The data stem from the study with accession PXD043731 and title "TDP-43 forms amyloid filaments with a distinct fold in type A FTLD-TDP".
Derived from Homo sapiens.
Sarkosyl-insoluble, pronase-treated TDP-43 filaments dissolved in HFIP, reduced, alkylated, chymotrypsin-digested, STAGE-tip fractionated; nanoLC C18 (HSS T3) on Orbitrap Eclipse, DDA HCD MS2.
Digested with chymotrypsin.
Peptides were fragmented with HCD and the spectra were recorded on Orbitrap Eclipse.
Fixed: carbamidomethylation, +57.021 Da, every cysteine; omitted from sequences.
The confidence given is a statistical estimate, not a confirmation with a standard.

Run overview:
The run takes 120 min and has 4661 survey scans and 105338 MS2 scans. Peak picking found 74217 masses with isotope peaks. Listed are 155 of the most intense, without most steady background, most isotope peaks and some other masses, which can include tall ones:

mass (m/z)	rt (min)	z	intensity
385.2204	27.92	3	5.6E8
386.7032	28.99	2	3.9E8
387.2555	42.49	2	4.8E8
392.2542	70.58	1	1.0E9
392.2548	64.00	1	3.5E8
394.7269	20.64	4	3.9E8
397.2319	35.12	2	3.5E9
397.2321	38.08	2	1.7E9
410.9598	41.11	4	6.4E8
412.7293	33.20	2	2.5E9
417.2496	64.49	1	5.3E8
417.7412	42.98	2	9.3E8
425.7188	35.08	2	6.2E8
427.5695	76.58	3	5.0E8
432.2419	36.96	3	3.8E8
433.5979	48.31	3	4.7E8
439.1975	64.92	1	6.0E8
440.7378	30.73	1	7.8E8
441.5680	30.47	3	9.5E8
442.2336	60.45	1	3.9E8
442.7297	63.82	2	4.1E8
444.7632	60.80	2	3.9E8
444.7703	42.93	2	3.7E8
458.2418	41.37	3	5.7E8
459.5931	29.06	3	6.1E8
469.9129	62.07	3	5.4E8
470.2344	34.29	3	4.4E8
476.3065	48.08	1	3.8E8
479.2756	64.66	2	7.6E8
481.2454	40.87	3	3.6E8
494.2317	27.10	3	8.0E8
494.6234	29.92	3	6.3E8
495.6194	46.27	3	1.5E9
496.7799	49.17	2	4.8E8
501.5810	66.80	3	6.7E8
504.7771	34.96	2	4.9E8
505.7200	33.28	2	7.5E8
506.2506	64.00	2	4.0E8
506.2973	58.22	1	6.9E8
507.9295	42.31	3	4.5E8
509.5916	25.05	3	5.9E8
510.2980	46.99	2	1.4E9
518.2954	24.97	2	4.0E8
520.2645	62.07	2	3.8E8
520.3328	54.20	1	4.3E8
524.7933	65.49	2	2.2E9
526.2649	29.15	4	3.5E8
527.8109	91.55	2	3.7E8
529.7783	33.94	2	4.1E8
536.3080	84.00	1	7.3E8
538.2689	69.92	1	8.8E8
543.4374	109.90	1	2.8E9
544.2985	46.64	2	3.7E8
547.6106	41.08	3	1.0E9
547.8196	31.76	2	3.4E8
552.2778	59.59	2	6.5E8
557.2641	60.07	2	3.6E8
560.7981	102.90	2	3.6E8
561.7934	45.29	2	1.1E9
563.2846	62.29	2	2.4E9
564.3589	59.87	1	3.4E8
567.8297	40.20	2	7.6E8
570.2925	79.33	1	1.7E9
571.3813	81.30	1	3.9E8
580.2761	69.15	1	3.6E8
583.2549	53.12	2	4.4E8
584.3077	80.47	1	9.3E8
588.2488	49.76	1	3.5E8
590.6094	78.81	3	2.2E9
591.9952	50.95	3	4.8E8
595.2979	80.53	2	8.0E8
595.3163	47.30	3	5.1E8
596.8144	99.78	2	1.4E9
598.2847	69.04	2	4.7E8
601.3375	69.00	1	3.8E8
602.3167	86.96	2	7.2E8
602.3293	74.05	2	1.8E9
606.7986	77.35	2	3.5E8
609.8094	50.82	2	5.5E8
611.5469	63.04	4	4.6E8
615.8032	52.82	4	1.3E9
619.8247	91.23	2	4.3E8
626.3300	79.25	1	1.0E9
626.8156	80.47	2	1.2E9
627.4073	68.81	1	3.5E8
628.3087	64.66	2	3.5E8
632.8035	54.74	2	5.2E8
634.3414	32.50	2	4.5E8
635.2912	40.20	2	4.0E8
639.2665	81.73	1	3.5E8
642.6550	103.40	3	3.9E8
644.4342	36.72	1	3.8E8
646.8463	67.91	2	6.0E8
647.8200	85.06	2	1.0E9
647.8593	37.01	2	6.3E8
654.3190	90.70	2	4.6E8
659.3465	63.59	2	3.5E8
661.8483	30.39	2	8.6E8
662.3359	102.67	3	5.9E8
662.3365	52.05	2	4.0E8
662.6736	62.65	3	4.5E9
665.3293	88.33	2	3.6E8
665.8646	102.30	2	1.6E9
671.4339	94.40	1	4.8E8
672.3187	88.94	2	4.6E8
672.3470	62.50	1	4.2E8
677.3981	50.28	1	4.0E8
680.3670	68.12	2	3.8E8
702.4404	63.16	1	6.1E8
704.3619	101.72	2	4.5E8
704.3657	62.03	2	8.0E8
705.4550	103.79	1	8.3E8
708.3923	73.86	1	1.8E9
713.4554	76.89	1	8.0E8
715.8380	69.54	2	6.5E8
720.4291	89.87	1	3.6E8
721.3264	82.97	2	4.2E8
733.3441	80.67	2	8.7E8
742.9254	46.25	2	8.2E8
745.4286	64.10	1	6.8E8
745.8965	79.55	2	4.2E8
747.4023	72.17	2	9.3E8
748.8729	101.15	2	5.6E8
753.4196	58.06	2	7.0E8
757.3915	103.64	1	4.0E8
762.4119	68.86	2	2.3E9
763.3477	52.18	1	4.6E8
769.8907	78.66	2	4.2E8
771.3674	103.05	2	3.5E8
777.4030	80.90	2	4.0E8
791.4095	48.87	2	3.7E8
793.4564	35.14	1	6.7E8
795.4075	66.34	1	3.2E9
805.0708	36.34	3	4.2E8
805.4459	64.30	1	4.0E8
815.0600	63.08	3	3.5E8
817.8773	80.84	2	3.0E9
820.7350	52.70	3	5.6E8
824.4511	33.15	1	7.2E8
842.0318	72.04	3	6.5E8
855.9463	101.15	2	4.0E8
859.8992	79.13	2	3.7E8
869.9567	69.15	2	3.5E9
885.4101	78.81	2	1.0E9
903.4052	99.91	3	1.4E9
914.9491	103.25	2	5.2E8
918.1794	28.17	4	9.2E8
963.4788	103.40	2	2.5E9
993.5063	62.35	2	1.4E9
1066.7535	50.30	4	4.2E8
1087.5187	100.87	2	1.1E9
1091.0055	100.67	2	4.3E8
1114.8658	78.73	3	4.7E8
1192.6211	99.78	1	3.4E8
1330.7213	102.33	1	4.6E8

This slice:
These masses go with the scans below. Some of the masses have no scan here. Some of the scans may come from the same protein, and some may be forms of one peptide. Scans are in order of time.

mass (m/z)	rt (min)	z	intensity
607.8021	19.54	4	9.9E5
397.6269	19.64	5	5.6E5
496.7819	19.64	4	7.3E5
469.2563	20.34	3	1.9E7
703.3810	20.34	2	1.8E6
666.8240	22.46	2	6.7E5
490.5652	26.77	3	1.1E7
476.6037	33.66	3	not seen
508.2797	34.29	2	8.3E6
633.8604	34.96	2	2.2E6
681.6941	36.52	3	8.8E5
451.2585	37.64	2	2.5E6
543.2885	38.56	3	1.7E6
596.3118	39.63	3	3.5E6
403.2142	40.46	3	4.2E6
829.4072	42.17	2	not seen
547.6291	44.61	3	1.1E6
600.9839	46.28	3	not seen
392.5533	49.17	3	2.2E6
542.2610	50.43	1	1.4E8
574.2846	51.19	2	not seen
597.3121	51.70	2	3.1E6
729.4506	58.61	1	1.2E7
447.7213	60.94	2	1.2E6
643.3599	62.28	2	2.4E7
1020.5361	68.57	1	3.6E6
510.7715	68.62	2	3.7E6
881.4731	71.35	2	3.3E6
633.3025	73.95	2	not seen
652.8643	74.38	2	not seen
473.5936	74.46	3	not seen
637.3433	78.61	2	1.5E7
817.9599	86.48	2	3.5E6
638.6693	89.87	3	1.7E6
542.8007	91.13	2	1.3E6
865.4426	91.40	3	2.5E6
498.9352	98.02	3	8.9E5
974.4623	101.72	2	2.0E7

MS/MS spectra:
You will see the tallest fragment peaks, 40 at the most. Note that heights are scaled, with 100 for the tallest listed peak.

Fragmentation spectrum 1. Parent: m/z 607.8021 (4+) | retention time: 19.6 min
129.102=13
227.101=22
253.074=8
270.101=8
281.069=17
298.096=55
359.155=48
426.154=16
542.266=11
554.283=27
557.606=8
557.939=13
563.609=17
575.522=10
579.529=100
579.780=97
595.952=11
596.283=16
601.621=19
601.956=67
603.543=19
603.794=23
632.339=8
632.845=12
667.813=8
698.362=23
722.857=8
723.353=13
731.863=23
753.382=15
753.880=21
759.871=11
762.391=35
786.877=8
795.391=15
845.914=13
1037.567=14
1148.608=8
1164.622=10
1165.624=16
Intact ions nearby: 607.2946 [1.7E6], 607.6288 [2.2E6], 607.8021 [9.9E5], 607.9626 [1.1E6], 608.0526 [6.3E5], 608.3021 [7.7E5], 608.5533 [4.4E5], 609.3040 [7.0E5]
Peptide: REEQQRQQQQMEQERQRL
Estimated confidence: uncertain, 60%
Other candidates: none
Source protein: Plectin (PLEC, Q15149), if the peptide is right
Peaks accounted for:
542.266  b8²⁺
603.543  p-NH3⁴⁺
603.794  p-NH3⁴⁺ M+1

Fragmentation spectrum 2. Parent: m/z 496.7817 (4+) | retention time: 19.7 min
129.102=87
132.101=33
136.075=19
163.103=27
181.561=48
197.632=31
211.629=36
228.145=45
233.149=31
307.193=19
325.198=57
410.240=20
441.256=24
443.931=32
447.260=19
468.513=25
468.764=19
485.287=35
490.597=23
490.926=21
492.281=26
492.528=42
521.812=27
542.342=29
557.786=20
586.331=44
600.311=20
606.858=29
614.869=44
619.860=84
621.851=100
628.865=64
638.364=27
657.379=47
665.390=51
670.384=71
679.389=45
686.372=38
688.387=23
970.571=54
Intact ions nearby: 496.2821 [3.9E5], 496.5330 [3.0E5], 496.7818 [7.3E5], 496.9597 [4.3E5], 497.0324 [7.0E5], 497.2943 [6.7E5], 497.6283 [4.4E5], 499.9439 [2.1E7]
Peptide: ASRVKAEAEAAREKQRAL
Estimated confidence: probable, 90%
Other candidates: none
Source protein: Plectin (PLEC, Q15149)
Peaks accounted for:
132.101  y1
307.193  b6²⁺
485.287  internal AREK
492.281  p-H2O⁴⁺
492.528  p-NH3⁴⁺
521.812  y9²⁺
542.342  b5
586.331  y10²⁺
621.851  y11²⁺
638.364  y17³⁺
686.372  y12²⁺

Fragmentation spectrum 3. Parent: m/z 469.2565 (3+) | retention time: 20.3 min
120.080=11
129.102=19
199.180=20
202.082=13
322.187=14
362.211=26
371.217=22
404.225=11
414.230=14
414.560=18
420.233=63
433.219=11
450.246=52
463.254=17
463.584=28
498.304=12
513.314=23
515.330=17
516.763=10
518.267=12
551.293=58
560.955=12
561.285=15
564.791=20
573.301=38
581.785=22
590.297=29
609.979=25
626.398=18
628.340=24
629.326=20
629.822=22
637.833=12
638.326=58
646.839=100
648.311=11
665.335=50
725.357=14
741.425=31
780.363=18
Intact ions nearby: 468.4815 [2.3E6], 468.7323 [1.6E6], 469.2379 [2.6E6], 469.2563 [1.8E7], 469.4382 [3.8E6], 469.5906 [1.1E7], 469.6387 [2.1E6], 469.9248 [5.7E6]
Peptide: ILRDKDNTQRF
Estimated confidence: secure, 99%
Other candidates: none
Source protein: Plectin (PLEC, Q15149)
Peaks accounted for:
120.080  imm F
199.180  a2
322.187  y2
362.211  b6-H2O²⁺
371.217  b6²⁺
433.219  y3-NH3
450.246  y3
463.254  p-H2O³⁺
463.584  p-NH3³⁺
498.304  b4
513.314  internal LRDK
551.293  y4
581.785  y9-NH3²⁺
590.297  y9²⁺
626.398  b5
637.833  y10-H2O²⁺
638.326  y10-NH3²⁺
646.839  y10²⁺
648.311  y5-NH3
665.335  y5
741.425  b6
780.363  y6

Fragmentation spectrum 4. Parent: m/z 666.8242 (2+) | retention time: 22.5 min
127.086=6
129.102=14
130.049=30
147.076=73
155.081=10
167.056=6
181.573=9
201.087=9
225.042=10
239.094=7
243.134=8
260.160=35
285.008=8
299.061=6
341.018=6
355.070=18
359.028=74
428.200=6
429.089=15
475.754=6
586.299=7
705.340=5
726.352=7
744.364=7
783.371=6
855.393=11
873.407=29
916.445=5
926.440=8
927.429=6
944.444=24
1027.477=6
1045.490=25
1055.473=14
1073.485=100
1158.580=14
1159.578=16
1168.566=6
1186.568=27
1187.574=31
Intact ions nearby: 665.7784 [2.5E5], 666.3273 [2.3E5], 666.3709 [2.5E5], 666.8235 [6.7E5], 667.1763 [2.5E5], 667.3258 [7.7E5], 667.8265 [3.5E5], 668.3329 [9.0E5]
Peptide: ETAQRSAEAELQ
Estimated confidence: secure, 98%
Other candidates: none
Source protein: Plectin (PLEC, Q15149)
Peaks accounted for:
130.049  y1-NH3
147.076  y1
201.087  internal AE
243.134  y2-NH3
260.160  y2
428.200  b8-H2O²⁺
586.299  b5
726.352  b7-H2O
744.364  b7
855.393  b8-H2O
873.407  b8
916.445  a9
926.440  b9-H2O
944.444  b9
1045.490  a10
1055.473  b10-H2O
1073.485  b10
1158.580  a11
1159.578  a11 M+1
1168.566  b11-H2O
1186.568  b11
1187.574  b11 M+1

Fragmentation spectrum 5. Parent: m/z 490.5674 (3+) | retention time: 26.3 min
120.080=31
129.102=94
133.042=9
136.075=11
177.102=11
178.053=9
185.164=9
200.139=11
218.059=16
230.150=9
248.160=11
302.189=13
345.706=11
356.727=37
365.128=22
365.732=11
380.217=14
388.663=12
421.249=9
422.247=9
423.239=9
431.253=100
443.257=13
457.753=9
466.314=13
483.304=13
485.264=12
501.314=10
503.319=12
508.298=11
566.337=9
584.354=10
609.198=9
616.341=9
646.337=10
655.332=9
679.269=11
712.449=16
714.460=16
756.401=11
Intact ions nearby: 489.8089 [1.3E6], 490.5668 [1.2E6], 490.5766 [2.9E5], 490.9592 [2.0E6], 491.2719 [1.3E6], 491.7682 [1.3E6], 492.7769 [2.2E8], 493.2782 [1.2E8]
Peptide: CGFEDPRTKTKM
Estimated confidence: probable, 85%
Other candidates: none
Source protein: Plectin (PLEC, Q15149)
Peaks accounted for:
120.080  imm F
133.042  a1
218.059  b2
365.128  b3
422.247  y7-H2O²⁺
431.253  y7²⁺
483.304  internal PRTK
584.354  internal PRTKT
609.198  b5
655.332  y11²⁺
712.449  internal PRTKTK

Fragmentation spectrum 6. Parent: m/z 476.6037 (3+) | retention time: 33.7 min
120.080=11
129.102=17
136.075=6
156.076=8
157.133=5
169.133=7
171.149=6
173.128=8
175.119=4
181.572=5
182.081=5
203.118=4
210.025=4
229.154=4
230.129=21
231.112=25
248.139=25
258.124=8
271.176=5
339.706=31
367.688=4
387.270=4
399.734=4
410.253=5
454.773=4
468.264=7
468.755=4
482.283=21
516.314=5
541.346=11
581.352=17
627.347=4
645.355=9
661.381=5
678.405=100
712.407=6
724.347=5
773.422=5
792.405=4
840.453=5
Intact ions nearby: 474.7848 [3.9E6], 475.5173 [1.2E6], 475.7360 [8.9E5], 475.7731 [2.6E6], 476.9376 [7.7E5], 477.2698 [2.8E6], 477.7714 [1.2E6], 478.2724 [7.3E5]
Peptide: VIRGTQGAEEVLR
Estimated confidence: probable, 90%
Other candidates: none
Source protein: Plectin (PLEC, Q15149)
Peaks accounted for:
175.119  y1
271.176  y2-NH3
387.270  y3
516.314  y4
627.347  b12²⁺
645.355  y5
712.407  b7
773.422  y7

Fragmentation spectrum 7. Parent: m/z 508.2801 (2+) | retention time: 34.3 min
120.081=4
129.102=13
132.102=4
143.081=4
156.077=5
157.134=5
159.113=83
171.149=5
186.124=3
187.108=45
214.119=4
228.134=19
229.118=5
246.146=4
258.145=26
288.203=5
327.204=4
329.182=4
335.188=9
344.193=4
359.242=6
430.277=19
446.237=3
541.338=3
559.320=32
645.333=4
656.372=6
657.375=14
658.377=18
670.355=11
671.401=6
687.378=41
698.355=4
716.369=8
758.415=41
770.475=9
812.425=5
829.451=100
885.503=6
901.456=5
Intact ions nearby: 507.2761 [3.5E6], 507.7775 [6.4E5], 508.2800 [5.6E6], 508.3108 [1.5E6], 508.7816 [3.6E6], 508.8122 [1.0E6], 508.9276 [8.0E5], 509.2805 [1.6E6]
Peptide: SVAAQEAARL
Estimated confidence: secure, 99%
Other candidates: none
Source protein: Plectin (PLEC, Q15149)
Peaks accounted for:
132.102  y1
143.081  internal AA
159.113  a2
187.108  b2
258.145  b3
288.203  y2
329.182  b4
335.188  y6-H2O²⁺
344.193  y6²⁺
359.242  y3
430.277  y4
559.320  y5
670.355  y6-NH3
687.378  y6
758.415  y7
812.425  y8-NH3
829.451  y8

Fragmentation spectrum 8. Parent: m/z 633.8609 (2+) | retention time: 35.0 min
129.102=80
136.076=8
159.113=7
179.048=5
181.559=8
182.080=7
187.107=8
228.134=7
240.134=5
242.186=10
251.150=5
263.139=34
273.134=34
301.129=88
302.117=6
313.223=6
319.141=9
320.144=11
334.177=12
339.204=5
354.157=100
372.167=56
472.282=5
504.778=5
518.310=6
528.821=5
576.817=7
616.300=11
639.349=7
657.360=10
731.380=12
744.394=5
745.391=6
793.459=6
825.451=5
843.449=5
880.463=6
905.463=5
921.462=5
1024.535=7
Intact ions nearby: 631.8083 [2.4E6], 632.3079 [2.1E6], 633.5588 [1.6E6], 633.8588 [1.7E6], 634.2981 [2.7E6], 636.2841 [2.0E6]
Peptide: LKATNEKLSVY picked at isotope +1
Estimated confidence: probable, 85%
Other candidates: none
Source protein: Plectin (PLEC, Q15149)
Peaks accounted for:
136.076  imm Y
182.080  y1
242.186  b2
263.139  y2-H2O
313.223  b3
576.817  y10²⁺
639.349  b6-H2O
657.360  b6
1024.535  y9

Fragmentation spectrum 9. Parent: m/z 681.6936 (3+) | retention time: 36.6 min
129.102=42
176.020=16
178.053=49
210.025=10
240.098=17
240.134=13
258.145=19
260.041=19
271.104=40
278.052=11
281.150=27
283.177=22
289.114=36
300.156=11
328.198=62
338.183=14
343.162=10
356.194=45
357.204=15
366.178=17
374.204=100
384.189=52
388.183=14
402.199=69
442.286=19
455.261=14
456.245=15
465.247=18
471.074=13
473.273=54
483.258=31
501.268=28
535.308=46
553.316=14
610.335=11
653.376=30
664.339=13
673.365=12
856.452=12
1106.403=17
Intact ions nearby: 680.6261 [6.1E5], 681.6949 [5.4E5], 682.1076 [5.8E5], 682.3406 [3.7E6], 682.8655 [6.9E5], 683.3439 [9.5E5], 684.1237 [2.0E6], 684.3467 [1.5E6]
Peptide: not identified

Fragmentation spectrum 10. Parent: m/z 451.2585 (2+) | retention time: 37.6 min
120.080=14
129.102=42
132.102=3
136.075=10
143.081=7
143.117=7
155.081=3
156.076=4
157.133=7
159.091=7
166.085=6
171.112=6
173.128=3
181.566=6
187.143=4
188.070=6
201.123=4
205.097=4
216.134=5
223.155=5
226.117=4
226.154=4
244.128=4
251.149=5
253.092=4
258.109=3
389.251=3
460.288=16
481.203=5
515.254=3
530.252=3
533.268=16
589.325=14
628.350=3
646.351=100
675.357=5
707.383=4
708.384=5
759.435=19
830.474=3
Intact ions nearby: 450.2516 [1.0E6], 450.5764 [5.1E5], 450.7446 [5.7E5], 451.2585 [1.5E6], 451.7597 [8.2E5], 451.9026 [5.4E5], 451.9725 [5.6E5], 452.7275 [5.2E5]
Peptide: AAIGEATRL
Estimated confidence: secure, 99%
Other candidates: none
Source protein: Plectin (PLEC, Q15149)
Peaks accounted for:
132.102  y1
143.081  b2
143.117  internal IG-CO
171.112  internal IG
258.109  internal GEA
389.251  y3
460.288  y4
589.325  y5
646.351  y6
759.435  y7
830.474  y8

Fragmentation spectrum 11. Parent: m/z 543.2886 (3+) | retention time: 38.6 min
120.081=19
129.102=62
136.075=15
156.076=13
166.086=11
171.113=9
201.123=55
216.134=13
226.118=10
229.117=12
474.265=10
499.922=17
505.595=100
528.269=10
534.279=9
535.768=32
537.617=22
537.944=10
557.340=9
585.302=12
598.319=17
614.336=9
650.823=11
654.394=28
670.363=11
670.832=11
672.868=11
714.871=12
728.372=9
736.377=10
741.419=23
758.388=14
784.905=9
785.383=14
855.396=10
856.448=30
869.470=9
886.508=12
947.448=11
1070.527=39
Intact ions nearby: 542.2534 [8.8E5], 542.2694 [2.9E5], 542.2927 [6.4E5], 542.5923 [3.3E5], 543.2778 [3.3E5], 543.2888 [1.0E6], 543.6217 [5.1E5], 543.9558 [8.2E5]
Peptide: RDELRGAQEVGERL
Estimated confidence: probable, 90%
Other candidates: none
Source protein: Plectin (PLEC, Q15149)
Peaks accounted for:
474.265  y4
528.269  b9²⁺
537.617  p-NH3³⁺
614.336  y11²⁺
670.363  b5
670.832  b12²⁺
736.377  y13²⁺

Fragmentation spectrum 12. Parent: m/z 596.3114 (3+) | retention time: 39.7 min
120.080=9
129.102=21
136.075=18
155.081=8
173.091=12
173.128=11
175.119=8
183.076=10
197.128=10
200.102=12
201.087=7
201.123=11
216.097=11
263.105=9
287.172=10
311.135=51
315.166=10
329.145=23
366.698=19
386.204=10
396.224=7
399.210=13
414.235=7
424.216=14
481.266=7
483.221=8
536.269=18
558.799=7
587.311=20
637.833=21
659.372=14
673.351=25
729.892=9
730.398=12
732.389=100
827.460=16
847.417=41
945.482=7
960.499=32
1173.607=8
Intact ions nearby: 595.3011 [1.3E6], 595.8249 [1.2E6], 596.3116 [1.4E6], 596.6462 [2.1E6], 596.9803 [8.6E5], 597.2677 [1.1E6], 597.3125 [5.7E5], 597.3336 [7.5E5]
Peptide: EAQIATGGVIDPVHSHR
Estimated confidence: secure, 99%
Other candidates: none
Source protein: Plectin (PLEC, Q15149) (or a close relative)
Peaks accounted for:
173.091  a2
175.119  y1
183.076  b2-H2O
197.128  internal PV
200.102  internal AQ
201.087  b2
216.097  internal TGG
311.135  b3-H2O
315.166  internal TGGV
329.145  b3
366.698  y6²⁺
399.210  y3
414.235  internal QIAT
424.216  y7²⁺
536.269  y4
558.799  y10²⁺
587.311  y11²⁺
637.833  y12²⁺
673.351  y13²⁺
729.892  y14²⁺
730.398  y14²⁺ M+1
732.389  y6
847.417  y7
960.499  y8
1173.607  y11

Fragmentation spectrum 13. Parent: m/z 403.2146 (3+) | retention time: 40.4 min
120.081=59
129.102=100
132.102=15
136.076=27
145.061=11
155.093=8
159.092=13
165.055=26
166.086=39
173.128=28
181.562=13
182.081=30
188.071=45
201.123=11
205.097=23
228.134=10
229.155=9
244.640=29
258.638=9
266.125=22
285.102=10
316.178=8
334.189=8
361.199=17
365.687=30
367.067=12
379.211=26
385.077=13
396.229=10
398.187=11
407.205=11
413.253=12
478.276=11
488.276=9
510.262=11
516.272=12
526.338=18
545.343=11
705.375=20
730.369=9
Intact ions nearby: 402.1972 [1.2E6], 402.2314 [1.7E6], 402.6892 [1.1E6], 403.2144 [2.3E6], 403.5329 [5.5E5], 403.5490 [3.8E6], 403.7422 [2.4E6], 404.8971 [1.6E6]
Peptide: HQLHVDMKSL
Estimated confidence: secure, 98%
Other candidates: none
Source protein: Plectin (PLEC, Q15149)
Peaks accounted for:
132.102  y1
201.123  y2-H2O
258.638  b4²⁺
266.125  b2
361.199  b3-H2O
365.687  b6²⁺
379.211  b3
478.276  y4
488.276  a4
516.272  b4
730.369  b6

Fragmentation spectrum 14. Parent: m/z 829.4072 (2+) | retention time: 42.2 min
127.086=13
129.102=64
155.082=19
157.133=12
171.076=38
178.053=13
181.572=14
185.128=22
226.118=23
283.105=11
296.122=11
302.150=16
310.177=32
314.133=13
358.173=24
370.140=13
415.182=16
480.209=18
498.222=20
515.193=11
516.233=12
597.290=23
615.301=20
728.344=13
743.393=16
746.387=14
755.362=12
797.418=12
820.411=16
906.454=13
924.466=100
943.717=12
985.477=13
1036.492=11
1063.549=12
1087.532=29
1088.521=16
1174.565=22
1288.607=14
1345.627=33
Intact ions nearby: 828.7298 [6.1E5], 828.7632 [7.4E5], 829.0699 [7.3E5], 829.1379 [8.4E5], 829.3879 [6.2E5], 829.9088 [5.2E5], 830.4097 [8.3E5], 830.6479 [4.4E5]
Peptide: IAQGNSYPSETTVKY
Estimated confidence: secure, 99%
Other candidates: none
Source protein: Laminin subunit gamma-1 (LAMC1, P11047)
Peaks accounted for:
157.133  a2
185.128  b2
296.122  internal PSE-H2O
310.177  y2
314.133  internal PSE
415.182  internal PSET
516.233  internal PSETT
615.301  internal PSETTV
728.344  y13-H2O²⁺
906.454  y8-H2O
924.466  y8
1087.532  y9
1174.565  y10
1288.607  y11
1345.627  y12

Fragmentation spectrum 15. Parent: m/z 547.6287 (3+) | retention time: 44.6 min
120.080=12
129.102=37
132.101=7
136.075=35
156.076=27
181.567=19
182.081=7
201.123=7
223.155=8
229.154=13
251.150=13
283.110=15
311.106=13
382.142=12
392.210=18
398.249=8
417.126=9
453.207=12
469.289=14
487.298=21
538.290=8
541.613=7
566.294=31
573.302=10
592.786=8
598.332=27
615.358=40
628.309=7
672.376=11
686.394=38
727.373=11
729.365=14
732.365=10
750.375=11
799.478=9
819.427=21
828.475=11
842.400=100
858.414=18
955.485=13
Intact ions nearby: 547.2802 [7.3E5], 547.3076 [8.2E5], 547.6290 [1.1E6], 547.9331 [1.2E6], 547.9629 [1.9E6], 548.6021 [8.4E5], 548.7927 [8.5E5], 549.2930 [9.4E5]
Peptide: RQLAEEDLAQQRAL
Estimated confidence: secure, 99%
Other candidates: none
Source protein: Plectin (PLEC, Q15149)
Peaks accounted for:
132.101  y1
398.249  b3
469.289  b4
487.298  y4
598.332  b5
615.358  y5
686.394  y6
727.373  b6
799.478  y7
842.400  b7
955.485  b8

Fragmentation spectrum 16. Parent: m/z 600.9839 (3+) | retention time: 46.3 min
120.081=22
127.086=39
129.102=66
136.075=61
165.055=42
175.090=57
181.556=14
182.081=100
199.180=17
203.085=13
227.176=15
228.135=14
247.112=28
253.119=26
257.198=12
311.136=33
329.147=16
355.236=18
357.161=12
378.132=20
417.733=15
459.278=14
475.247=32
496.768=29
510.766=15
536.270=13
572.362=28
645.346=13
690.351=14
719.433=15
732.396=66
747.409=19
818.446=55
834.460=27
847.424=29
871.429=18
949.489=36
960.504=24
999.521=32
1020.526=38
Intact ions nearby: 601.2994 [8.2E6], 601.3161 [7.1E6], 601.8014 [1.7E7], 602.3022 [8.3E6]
Peptide: EAQIATGGIIDPVHSHR
Estimated confidence: probable, 90%
Other candidates: none
Source protein: Plectin (PLEC, Q15149) (or a close relative)
Peaks accounted for:
311.136  b3-H2O
329.147  b3
536.270  y4
732.396  y6
847.424  y7
960.504  y8

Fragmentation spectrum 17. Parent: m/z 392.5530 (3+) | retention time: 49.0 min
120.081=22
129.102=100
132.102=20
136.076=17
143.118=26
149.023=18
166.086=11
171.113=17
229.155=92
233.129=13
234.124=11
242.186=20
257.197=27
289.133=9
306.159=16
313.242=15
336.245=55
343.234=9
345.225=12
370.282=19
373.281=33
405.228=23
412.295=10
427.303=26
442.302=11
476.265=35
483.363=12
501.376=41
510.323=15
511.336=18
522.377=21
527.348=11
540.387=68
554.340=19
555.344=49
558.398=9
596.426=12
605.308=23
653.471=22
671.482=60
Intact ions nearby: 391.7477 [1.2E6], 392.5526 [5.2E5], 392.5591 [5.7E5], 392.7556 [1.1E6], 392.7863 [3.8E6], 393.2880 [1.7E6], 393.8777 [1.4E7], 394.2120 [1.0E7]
Peptide: KLTVEEAVRM
Estimated confidence: probable, 90%
Other candidates: none
Source protein: Plectin (PLEC, Q15149)
Peaks accounted for:
242.186  b2
289.133  y2-NH3
306.159  y2
343.234  b3
405.228  y3
442.302  b4
476.265  y4
605.308  y5

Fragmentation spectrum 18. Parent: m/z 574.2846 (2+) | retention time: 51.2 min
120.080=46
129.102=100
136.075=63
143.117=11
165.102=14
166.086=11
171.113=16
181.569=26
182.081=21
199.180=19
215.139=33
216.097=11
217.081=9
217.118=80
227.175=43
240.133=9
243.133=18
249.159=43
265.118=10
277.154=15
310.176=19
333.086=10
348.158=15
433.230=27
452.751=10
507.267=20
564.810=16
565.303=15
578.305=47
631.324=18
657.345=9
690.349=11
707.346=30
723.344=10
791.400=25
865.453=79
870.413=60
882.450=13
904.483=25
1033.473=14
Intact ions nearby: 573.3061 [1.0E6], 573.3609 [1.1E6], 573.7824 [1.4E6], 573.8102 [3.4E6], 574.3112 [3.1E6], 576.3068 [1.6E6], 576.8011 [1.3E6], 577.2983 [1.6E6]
Peptide: LYYEAGQRF picked at isotope +1
Estimated confidence: secure, 99%
Other candidates: none
Source protein: Plectin (PLEC, Q15149)
Peaks accounted for:
120.080  imm F
136.075  imm Y
166.086  y1
249.159  a2
277.154  b2
507.267  y4
578.305  y5
707.346  y6
870.413  y7
1033.473  y8

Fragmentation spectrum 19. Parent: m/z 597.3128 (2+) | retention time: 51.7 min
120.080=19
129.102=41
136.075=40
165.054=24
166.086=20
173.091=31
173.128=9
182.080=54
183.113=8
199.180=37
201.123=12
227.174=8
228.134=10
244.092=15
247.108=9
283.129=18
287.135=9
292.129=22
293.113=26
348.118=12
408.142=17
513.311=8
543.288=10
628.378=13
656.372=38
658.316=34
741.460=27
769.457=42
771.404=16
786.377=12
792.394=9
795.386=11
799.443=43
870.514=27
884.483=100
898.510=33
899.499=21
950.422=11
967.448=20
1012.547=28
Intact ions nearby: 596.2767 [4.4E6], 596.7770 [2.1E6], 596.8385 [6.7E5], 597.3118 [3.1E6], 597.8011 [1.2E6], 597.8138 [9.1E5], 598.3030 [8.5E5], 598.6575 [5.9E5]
Peptide: LIDRSALDQY
Estimated confidence: secure, 99%
Other candidates: none
Source protein: Plectin (PLEC, Q15149)
Peaks accounted for:
136.075  imm Y
182.080  y1
199.180  a2
227.174  b2
244.092  internal DQ
292.129  y2-H2O
293.113  y2-NH3
408.142  y3-NH3
628.378  a6
656.372  b6
741.460  a7
769.457  b7
884.483  b8
950.422  y8-NH3
967.448  y8
1012.547  b9

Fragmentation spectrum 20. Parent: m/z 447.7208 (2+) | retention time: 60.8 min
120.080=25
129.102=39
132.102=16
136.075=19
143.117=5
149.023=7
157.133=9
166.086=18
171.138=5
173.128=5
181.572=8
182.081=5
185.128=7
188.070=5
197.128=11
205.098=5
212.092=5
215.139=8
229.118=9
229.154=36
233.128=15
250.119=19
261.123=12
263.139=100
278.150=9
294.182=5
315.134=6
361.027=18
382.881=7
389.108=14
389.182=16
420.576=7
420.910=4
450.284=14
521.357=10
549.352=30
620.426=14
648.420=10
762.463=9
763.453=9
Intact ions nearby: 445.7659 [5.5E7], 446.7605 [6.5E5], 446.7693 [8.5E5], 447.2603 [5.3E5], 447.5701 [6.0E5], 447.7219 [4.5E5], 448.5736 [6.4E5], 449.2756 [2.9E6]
Peptide: none found

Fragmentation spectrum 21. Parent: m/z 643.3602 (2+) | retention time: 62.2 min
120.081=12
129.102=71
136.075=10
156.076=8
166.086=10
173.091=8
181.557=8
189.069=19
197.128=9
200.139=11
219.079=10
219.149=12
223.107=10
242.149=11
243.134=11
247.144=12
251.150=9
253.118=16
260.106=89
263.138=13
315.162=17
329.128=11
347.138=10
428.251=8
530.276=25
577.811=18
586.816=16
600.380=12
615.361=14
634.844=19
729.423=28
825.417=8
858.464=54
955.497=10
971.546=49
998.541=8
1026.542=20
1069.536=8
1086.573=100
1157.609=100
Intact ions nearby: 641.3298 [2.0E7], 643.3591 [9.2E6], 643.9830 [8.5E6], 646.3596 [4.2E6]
Peptide: KADIEERLAQL
Estimated confidence: secure, 99%
Other candidates: none
Source protein: Plectin (PLEC, Q15149)
Peaks accounted for:
200.139  b2
242.149  y2-H2O
243.134  y2-NH3
315.162  b3
428.251  b4
577.811  b10²⁺
600.380  y5
634.844  p-NH3²⁺
729.423  y6
858.464  y7
971.546  y8
1086.573  y9
1157.609  y10

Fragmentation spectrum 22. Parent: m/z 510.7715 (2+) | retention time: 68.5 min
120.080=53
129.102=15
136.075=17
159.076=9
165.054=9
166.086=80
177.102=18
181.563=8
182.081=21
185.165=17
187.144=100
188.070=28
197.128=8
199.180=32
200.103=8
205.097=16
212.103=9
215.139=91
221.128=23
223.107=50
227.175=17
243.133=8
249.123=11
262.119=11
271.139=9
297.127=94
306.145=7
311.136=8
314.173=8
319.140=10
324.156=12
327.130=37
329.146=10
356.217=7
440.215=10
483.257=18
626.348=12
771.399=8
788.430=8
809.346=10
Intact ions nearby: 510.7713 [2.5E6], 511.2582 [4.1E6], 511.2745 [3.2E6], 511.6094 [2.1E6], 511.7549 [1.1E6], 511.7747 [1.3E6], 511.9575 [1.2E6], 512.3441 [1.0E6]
Peptide: LLEAQAATGF
Estimated confidence: secure, 98%
Other candidates: none
Source protein: Plectin (PLEC, Q15149) (or a close relative)
Peaks accounted for:
120.080  imm F
166.086  y1
199.180  a2
205.097  y2-H2O
223.107  y2
227.175  b2
271.139  internal AQA
306.145  y3-H2O
311.136  internal EAQ-H2O
314.173  internal LEA
324.156  y3
329.146  internal EAQ
356.217  b3
626.348  b6

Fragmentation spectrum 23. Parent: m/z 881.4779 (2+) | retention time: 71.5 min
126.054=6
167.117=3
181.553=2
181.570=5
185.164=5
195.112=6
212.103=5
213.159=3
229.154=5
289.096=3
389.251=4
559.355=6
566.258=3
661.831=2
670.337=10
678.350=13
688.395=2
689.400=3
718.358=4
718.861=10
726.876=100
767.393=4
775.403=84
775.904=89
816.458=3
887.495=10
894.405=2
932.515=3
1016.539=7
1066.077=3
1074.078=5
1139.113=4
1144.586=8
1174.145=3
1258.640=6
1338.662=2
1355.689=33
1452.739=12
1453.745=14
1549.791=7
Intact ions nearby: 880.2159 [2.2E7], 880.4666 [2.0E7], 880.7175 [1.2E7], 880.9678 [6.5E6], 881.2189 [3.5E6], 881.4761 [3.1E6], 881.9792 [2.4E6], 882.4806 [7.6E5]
Peptide: LVPPPNQEAQEAVTRL
Estimated confidence: secure, 99%
Other candidates: none
Source protein: Plectin (PLEC, Q15149)
Peaks accounted for:
167.117  internal PP-CO
185.164  a2
195.112  internal PP
212.103  internal PN
213.159  b2
389.251  y3
559.355  y5
566.258  internal PPNQE
678.350  y12²⁺
688.395  y6
718.358  y13-NH3²⁺
726.876  y13²⁺
775.403  y14²⁺
775.904  y14²⁺ M+1
816.458  y7
887.495  y8
1016.539  y9
1144.586  y10
1258.640  y11
1338.662  y12-NH3
1355.689  y12
1452.739  y13
1453.745  y13 M+1
1549.791  y14

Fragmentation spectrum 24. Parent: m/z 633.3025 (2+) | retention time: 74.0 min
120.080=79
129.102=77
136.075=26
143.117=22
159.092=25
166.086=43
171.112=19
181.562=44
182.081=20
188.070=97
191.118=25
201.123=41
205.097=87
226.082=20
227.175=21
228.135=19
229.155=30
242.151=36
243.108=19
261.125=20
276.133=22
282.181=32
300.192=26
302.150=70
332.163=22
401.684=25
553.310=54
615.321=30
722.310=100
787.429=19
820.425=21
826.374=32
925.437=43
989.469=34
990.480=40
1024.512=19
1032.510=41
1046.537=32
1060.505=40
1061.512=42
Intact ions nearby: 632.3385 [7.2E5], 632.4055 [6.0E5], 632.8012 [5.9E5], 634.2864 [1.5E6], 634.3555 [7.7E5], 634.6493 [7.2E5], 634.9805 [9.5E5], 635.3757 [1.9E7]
Peptide: YRESADPLGAW picked at isotope +1
Estimated confidence: probable, 85%
Other candidates: none
Source protein: Plectin (PLEC, Q15149)
Peaks accounted for:
136.075  imm Y
159.092  imm W
205.097  y1
242.151  internal LGA
276.133  y2
722.310  b6
989.469  b9
990.480  b9 M+1
1032.510  a10
1060.505  b10
1061.512  b10 M+1

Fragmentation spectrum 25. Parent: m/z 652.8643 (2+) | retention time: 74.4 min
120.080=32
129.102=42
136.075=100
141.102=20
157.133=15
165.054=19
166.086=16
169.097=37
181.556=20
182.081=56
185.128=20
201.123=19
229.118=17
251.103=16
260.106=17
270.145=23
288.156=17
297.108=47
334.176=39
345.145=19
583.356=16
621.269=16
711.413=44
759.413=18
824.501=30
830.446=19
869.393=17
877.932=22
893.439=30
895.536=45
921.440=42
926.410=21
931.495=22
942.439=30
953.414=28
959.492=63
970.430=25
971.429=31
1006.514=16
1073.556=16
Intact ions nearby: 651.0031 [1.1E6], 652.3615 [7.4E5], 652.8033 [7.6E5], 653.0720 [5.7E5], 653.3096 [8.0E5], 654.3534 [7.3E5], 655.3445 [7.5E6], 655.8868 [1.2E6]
Peptide: KLQNVQIALDY
Estimated confidence: secure, 99%
Other candidates: none
Source protein: Plectin (PLEC, Q15149)
Peaks accounted for:
136.075  imm Y
182.081  y1
297.108  y2
583.356  b5
711.413  b6
824.501  b7
895.536  b8

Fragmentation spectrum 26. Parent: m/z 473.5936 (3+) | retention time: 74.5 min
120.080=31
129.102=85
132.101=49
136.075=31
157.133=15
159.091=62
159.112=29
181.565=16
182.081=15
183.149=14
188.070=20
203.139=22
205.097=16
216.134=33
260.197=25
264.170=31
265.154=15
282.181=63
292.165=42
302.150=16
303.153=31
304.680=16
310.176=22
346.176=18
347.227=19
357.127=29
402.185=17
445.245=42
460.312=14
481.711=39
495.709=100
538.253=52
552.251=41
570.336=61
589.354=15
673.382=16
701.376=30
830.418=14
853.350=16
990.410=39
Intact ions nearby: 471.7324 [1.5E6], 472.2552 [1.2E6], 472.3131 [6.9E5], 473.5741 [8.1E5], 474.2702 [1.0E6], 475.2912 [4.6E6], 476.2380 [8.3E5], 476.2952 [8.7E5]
Peptide: SVRVQMEELSKL
Estimated confidence: secure, 99%
Other candidates: none
Source protein: Plectin (PLEC, Q15149)
Peaks accounted for:
132.101  y1
159.112  a2
260.197  y2
347.227  y3
460.312  y4
570.336  b5
589.354  y5
673.382  a6
701.376  b6
830.418  b7

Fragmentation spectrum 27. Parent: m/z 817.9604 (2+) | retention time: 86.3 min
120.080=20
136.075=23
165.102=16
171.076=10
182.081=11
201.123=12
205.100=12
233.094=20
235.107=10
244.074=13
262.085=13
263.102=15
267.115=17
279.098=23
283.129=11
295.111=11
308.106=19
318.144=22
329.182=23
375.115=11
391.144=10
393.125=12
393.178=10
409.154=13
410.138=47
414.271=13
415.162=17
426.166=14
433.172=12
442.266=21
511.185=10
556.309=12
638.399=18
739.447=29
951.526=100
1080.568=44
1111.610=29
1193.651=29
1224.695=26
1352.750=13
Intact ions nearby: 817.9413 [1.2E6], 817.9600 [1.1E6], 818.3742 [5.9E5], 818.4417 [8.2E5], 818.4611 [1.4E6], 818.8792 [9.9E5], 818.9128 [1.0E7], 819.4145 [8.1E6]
Peptide: LTGGLIEPDTPGRVPL
Estimated confidence: probable, 90%
Other candidates: none
Source protein: Plectin (PLEC, Q15149)
Peaks accounted for:
329.182  b4
414.271  a5
442.266  b5
638.399  y6
739.447  y7
951.526  y9
1080.568  y10
1193.651  y11

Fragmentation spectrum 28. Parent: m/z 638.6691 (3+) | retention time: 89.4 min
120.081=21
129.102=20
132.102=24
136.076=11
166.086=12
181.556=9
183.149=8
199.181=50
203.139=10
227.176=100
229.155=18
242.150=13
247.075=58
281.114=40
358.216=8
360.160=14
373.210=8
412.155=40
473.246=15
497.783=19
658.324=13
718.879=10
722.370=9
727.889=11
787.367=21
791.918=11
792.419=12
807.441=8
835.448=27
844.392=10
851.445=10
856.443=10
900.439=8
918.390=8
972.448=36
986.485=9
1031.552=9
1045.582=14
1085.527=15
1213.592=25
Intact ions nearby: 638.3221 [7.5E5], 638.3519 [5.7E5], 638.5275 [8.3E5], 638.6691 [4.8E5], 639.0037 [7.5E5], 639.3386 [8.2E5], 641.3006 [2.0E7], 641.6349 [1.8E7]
Peptide: SDVREAEGQLQKLQEAL
Estimated confidence: secure, 99%
Other candidates: none
Source protein: Plectin (PLEC, Q15149)
Peaks accounted for:
132.102  y1
203.139  y2
658.324  b6
718.879  b13-H2O²⁺
727.889  b13²⁺
787.367  b7
791.918  b14²⁺
792.419  b14²⁺ M+1
844.392  b8
856.443  b15²⁺
972.448  b9
1085.527  b10
1213.592  b11

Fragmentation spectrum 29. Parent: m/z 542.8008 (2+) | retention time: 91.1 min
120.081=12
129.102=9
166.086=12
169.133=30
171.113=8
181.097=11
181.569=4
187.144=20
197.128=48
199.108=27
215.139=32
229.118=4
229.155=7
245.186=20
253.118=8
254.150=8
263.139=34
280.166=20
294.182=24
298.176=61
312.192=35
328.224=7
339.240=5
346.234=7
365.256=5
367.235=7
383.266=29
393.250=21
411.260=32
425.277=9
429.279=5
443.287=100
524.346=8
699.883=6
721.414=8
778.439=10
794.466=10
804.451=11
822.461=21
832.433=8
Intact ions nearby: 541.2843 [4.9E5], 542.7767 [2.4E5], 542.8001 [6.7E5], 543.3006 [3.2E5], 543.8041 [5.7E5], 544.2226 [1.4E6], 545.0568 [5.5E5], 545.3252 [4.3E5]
Peptide: PWRPALTPF
Estimated confidence: favoured, 75%
Other candidates: none
Source protein: Laminin subunit gamma-1 (LAMC1, P11047), if the peptide is right
Peaks accounted for:
120.081  imm F
166.086  y1
263.139  y2
721.414  b6
794.466  a7
804.451  b7-H2O
822.461  b7

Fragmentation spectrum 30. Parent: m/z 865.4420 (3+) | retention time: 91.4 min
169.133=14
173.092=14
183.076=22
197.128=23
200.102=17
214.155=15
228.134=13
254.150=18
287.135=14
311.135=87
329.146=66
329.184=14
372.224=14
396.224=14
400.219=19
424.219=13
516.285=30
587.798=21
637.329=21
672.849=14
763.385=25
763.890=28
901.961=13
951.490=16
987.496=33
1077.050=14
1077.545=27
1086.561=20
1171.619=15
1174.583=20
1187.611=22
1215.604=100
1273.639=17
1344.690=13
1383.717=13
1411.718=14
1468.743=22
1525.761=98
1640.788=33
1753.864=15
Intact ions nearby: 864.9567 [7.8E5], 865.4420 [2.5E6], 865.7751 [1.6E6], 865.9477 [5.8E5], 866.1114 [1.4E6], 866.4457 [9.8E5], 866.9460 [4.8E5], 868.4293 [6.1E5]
Peptide: EAQIATGGIIDPEESHRLPVEVAY
Estimated confidence: probable, 90%
Other candidates: none
Source protein: Plectin (PLEC, Q15149)
Peaks accounted for:
173.092  a2
183.076  b2-H2O
228.134  internal GGI
287.135  internal ATGG
311.135  b3-H2O
329.146  b3
329.184  internal TGGI
424.219  b4-H2O
763.385  y13²⁺
763.890  y13²⁺ M+1
1077.050  y20²⁺
1077.545  y20²⁺ M+1
1525.761  y13
1640.788  y14
1753.864  y15

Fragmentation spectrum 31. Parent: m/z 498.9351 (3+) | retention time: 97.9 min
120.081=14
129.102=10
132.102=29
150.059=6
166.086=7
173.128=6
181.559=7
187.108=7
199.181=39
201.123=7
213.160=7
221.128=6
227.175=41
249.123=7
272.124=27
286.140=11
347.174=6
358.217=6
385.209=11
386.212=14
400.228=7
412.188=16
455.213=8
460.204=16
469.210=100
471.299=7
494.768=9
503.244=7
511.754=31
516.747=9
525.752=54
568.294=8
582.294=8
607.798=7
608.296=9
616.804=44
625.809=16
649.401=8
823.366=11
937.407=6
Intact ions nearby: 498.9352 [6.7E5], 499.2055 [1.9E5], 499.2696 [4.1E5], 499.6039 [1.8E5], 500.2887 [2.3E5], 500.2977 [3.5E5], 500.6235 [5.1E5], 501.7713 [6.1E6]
Peptide: EDLRDGHNLISLL
Estimated confidence: secure, 98%
Other candidates: none
Source protein: Plectin (PLEC, Q15149) (or a close relative)
Peaks accounted for:
132.102  y1
173.128  internal IS-CO
201.123  internal IS
227.175  y2-H2O
249.123  b4-NH3²⁺
412.188  b7²⁺
460.204  b8-H2O²⁺
469.210  b8²⁺
516.747  b9-H2O²⁺
525.752  b9²⁺
582.294  b10²⁺
616.804  b11-H2O²⁺
625.809  b11²⁺
823.366  b7
937.407  b8

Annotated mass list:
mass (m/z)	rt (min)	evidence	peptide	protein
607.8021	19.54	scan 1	REEQQRQQQQMEQERQRL (uncertain)	PLEC, if the peptide is right
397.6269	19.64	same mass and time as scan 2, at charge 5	ASRVKAEAEAAREKQRAL	PLEC
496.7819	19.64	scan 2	ASRVKAEAEAAREKQRAL	PLEC
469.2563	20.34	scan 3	ILRDKDNTQRF	PLEC
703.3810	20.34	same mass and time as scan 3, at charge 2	ILRDKDNTQRF	PLEC
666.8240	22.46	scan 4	ETAQRSAEAELQ	PLEC
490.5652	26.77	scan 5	CGFEDPRTKTKM	PLEC
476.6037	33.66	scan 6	VIRGTQGAEEVLR	PLEC
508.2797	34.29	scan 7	SVAAQEAARL	PLEC
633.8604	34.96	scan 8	LKATNEKLSVY picked at isotope +1	PLEC
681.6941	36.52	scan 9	unknown	-
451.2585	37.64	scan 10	AAIGEATRL	PLEC
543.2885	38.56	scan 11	RDELRGAQEVGERL	PLEC
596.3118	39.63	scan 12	EAQIATGGVIDPVHSHR	PLEC (or a close relative)
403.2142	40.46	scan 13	HQLHVDMKSL	PLEC
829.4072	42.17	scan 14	IAQGNSYPSETTVKY	LAMC1
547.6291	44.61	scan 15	RQLAEEDLAQQRAL	PLEC
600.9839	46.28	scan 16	EAQIATGGIIDPVHSHR	PLEC (or a close relative)
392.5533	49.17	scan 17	KLTVEEAVRM	PLEC
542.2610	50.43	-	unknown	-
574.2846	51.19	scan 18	LYYEAGQRF picked at isotope +1	PLEC
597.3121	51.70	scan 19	LIDRSALDQY	PLEC
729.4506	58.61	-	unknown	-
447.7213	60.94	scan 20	unknown	-
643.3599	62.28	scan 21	KADIEERLAQL	PLEC
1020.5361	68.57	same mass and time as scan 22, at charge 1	LLEAQAATGF	PLEC (or a close relative)
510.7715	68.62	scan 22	LLEAQAATGF	PLEC (or a close relative)
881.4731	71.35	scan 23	LVPPPNQEAQEAVTRL	PLEC
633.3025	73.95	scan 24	YRESADPLGAW picked at isotope +1	PLEC
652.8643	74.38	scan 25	KLQNVQIALDY	PLEC
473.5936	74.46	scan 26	SVRVQMEELSKL	PLEC
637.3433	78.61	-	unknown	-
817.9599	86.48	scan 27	LTGGLIEPDTPGRVPL	PLEC
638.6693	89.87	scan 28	SDVREAEGQLQKLQEAL	PLEC
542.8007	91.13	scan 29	PWRPALTPF (uncertain)	LAMC1, if the peptide is right
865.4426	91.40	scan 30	EAQIATGGIIDPEESHRLPVEVAY	PLEC
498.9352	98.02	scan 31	EDLRDGHNLISLL	PLEC (or a close relative)
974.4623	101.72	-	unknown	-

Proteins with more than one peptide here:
- Scans 2, 3, 4, 5, 6, 7, 8, 10, 11, 12, 13, 15, 16, 17, 18, 19, 21, 22, 23, 24, 25, 26, 27, 28, 30 and 31: 26 peptides of Plectin (PLEC, Q15149). These scans cover residues 205-217, 236-246, 866-882, 994-1009, 1021-1030, 1231-1243, 1287-1300, 1349-1359, 1655-1672, 1705-1716, 1977-1985, 2025-2035, 2369-2380, 2392-2402, 2421-2444, 2840-2850, 2944-2960, 3525-3534, 3603-3619, 4121-4130, 4181-4204, 4350-4359, 4494-4505, 4516-4524 and 4530-4545 of its 4684 residues. 4 of the peptides could also come from a close relative. Scan 1 may belong here too.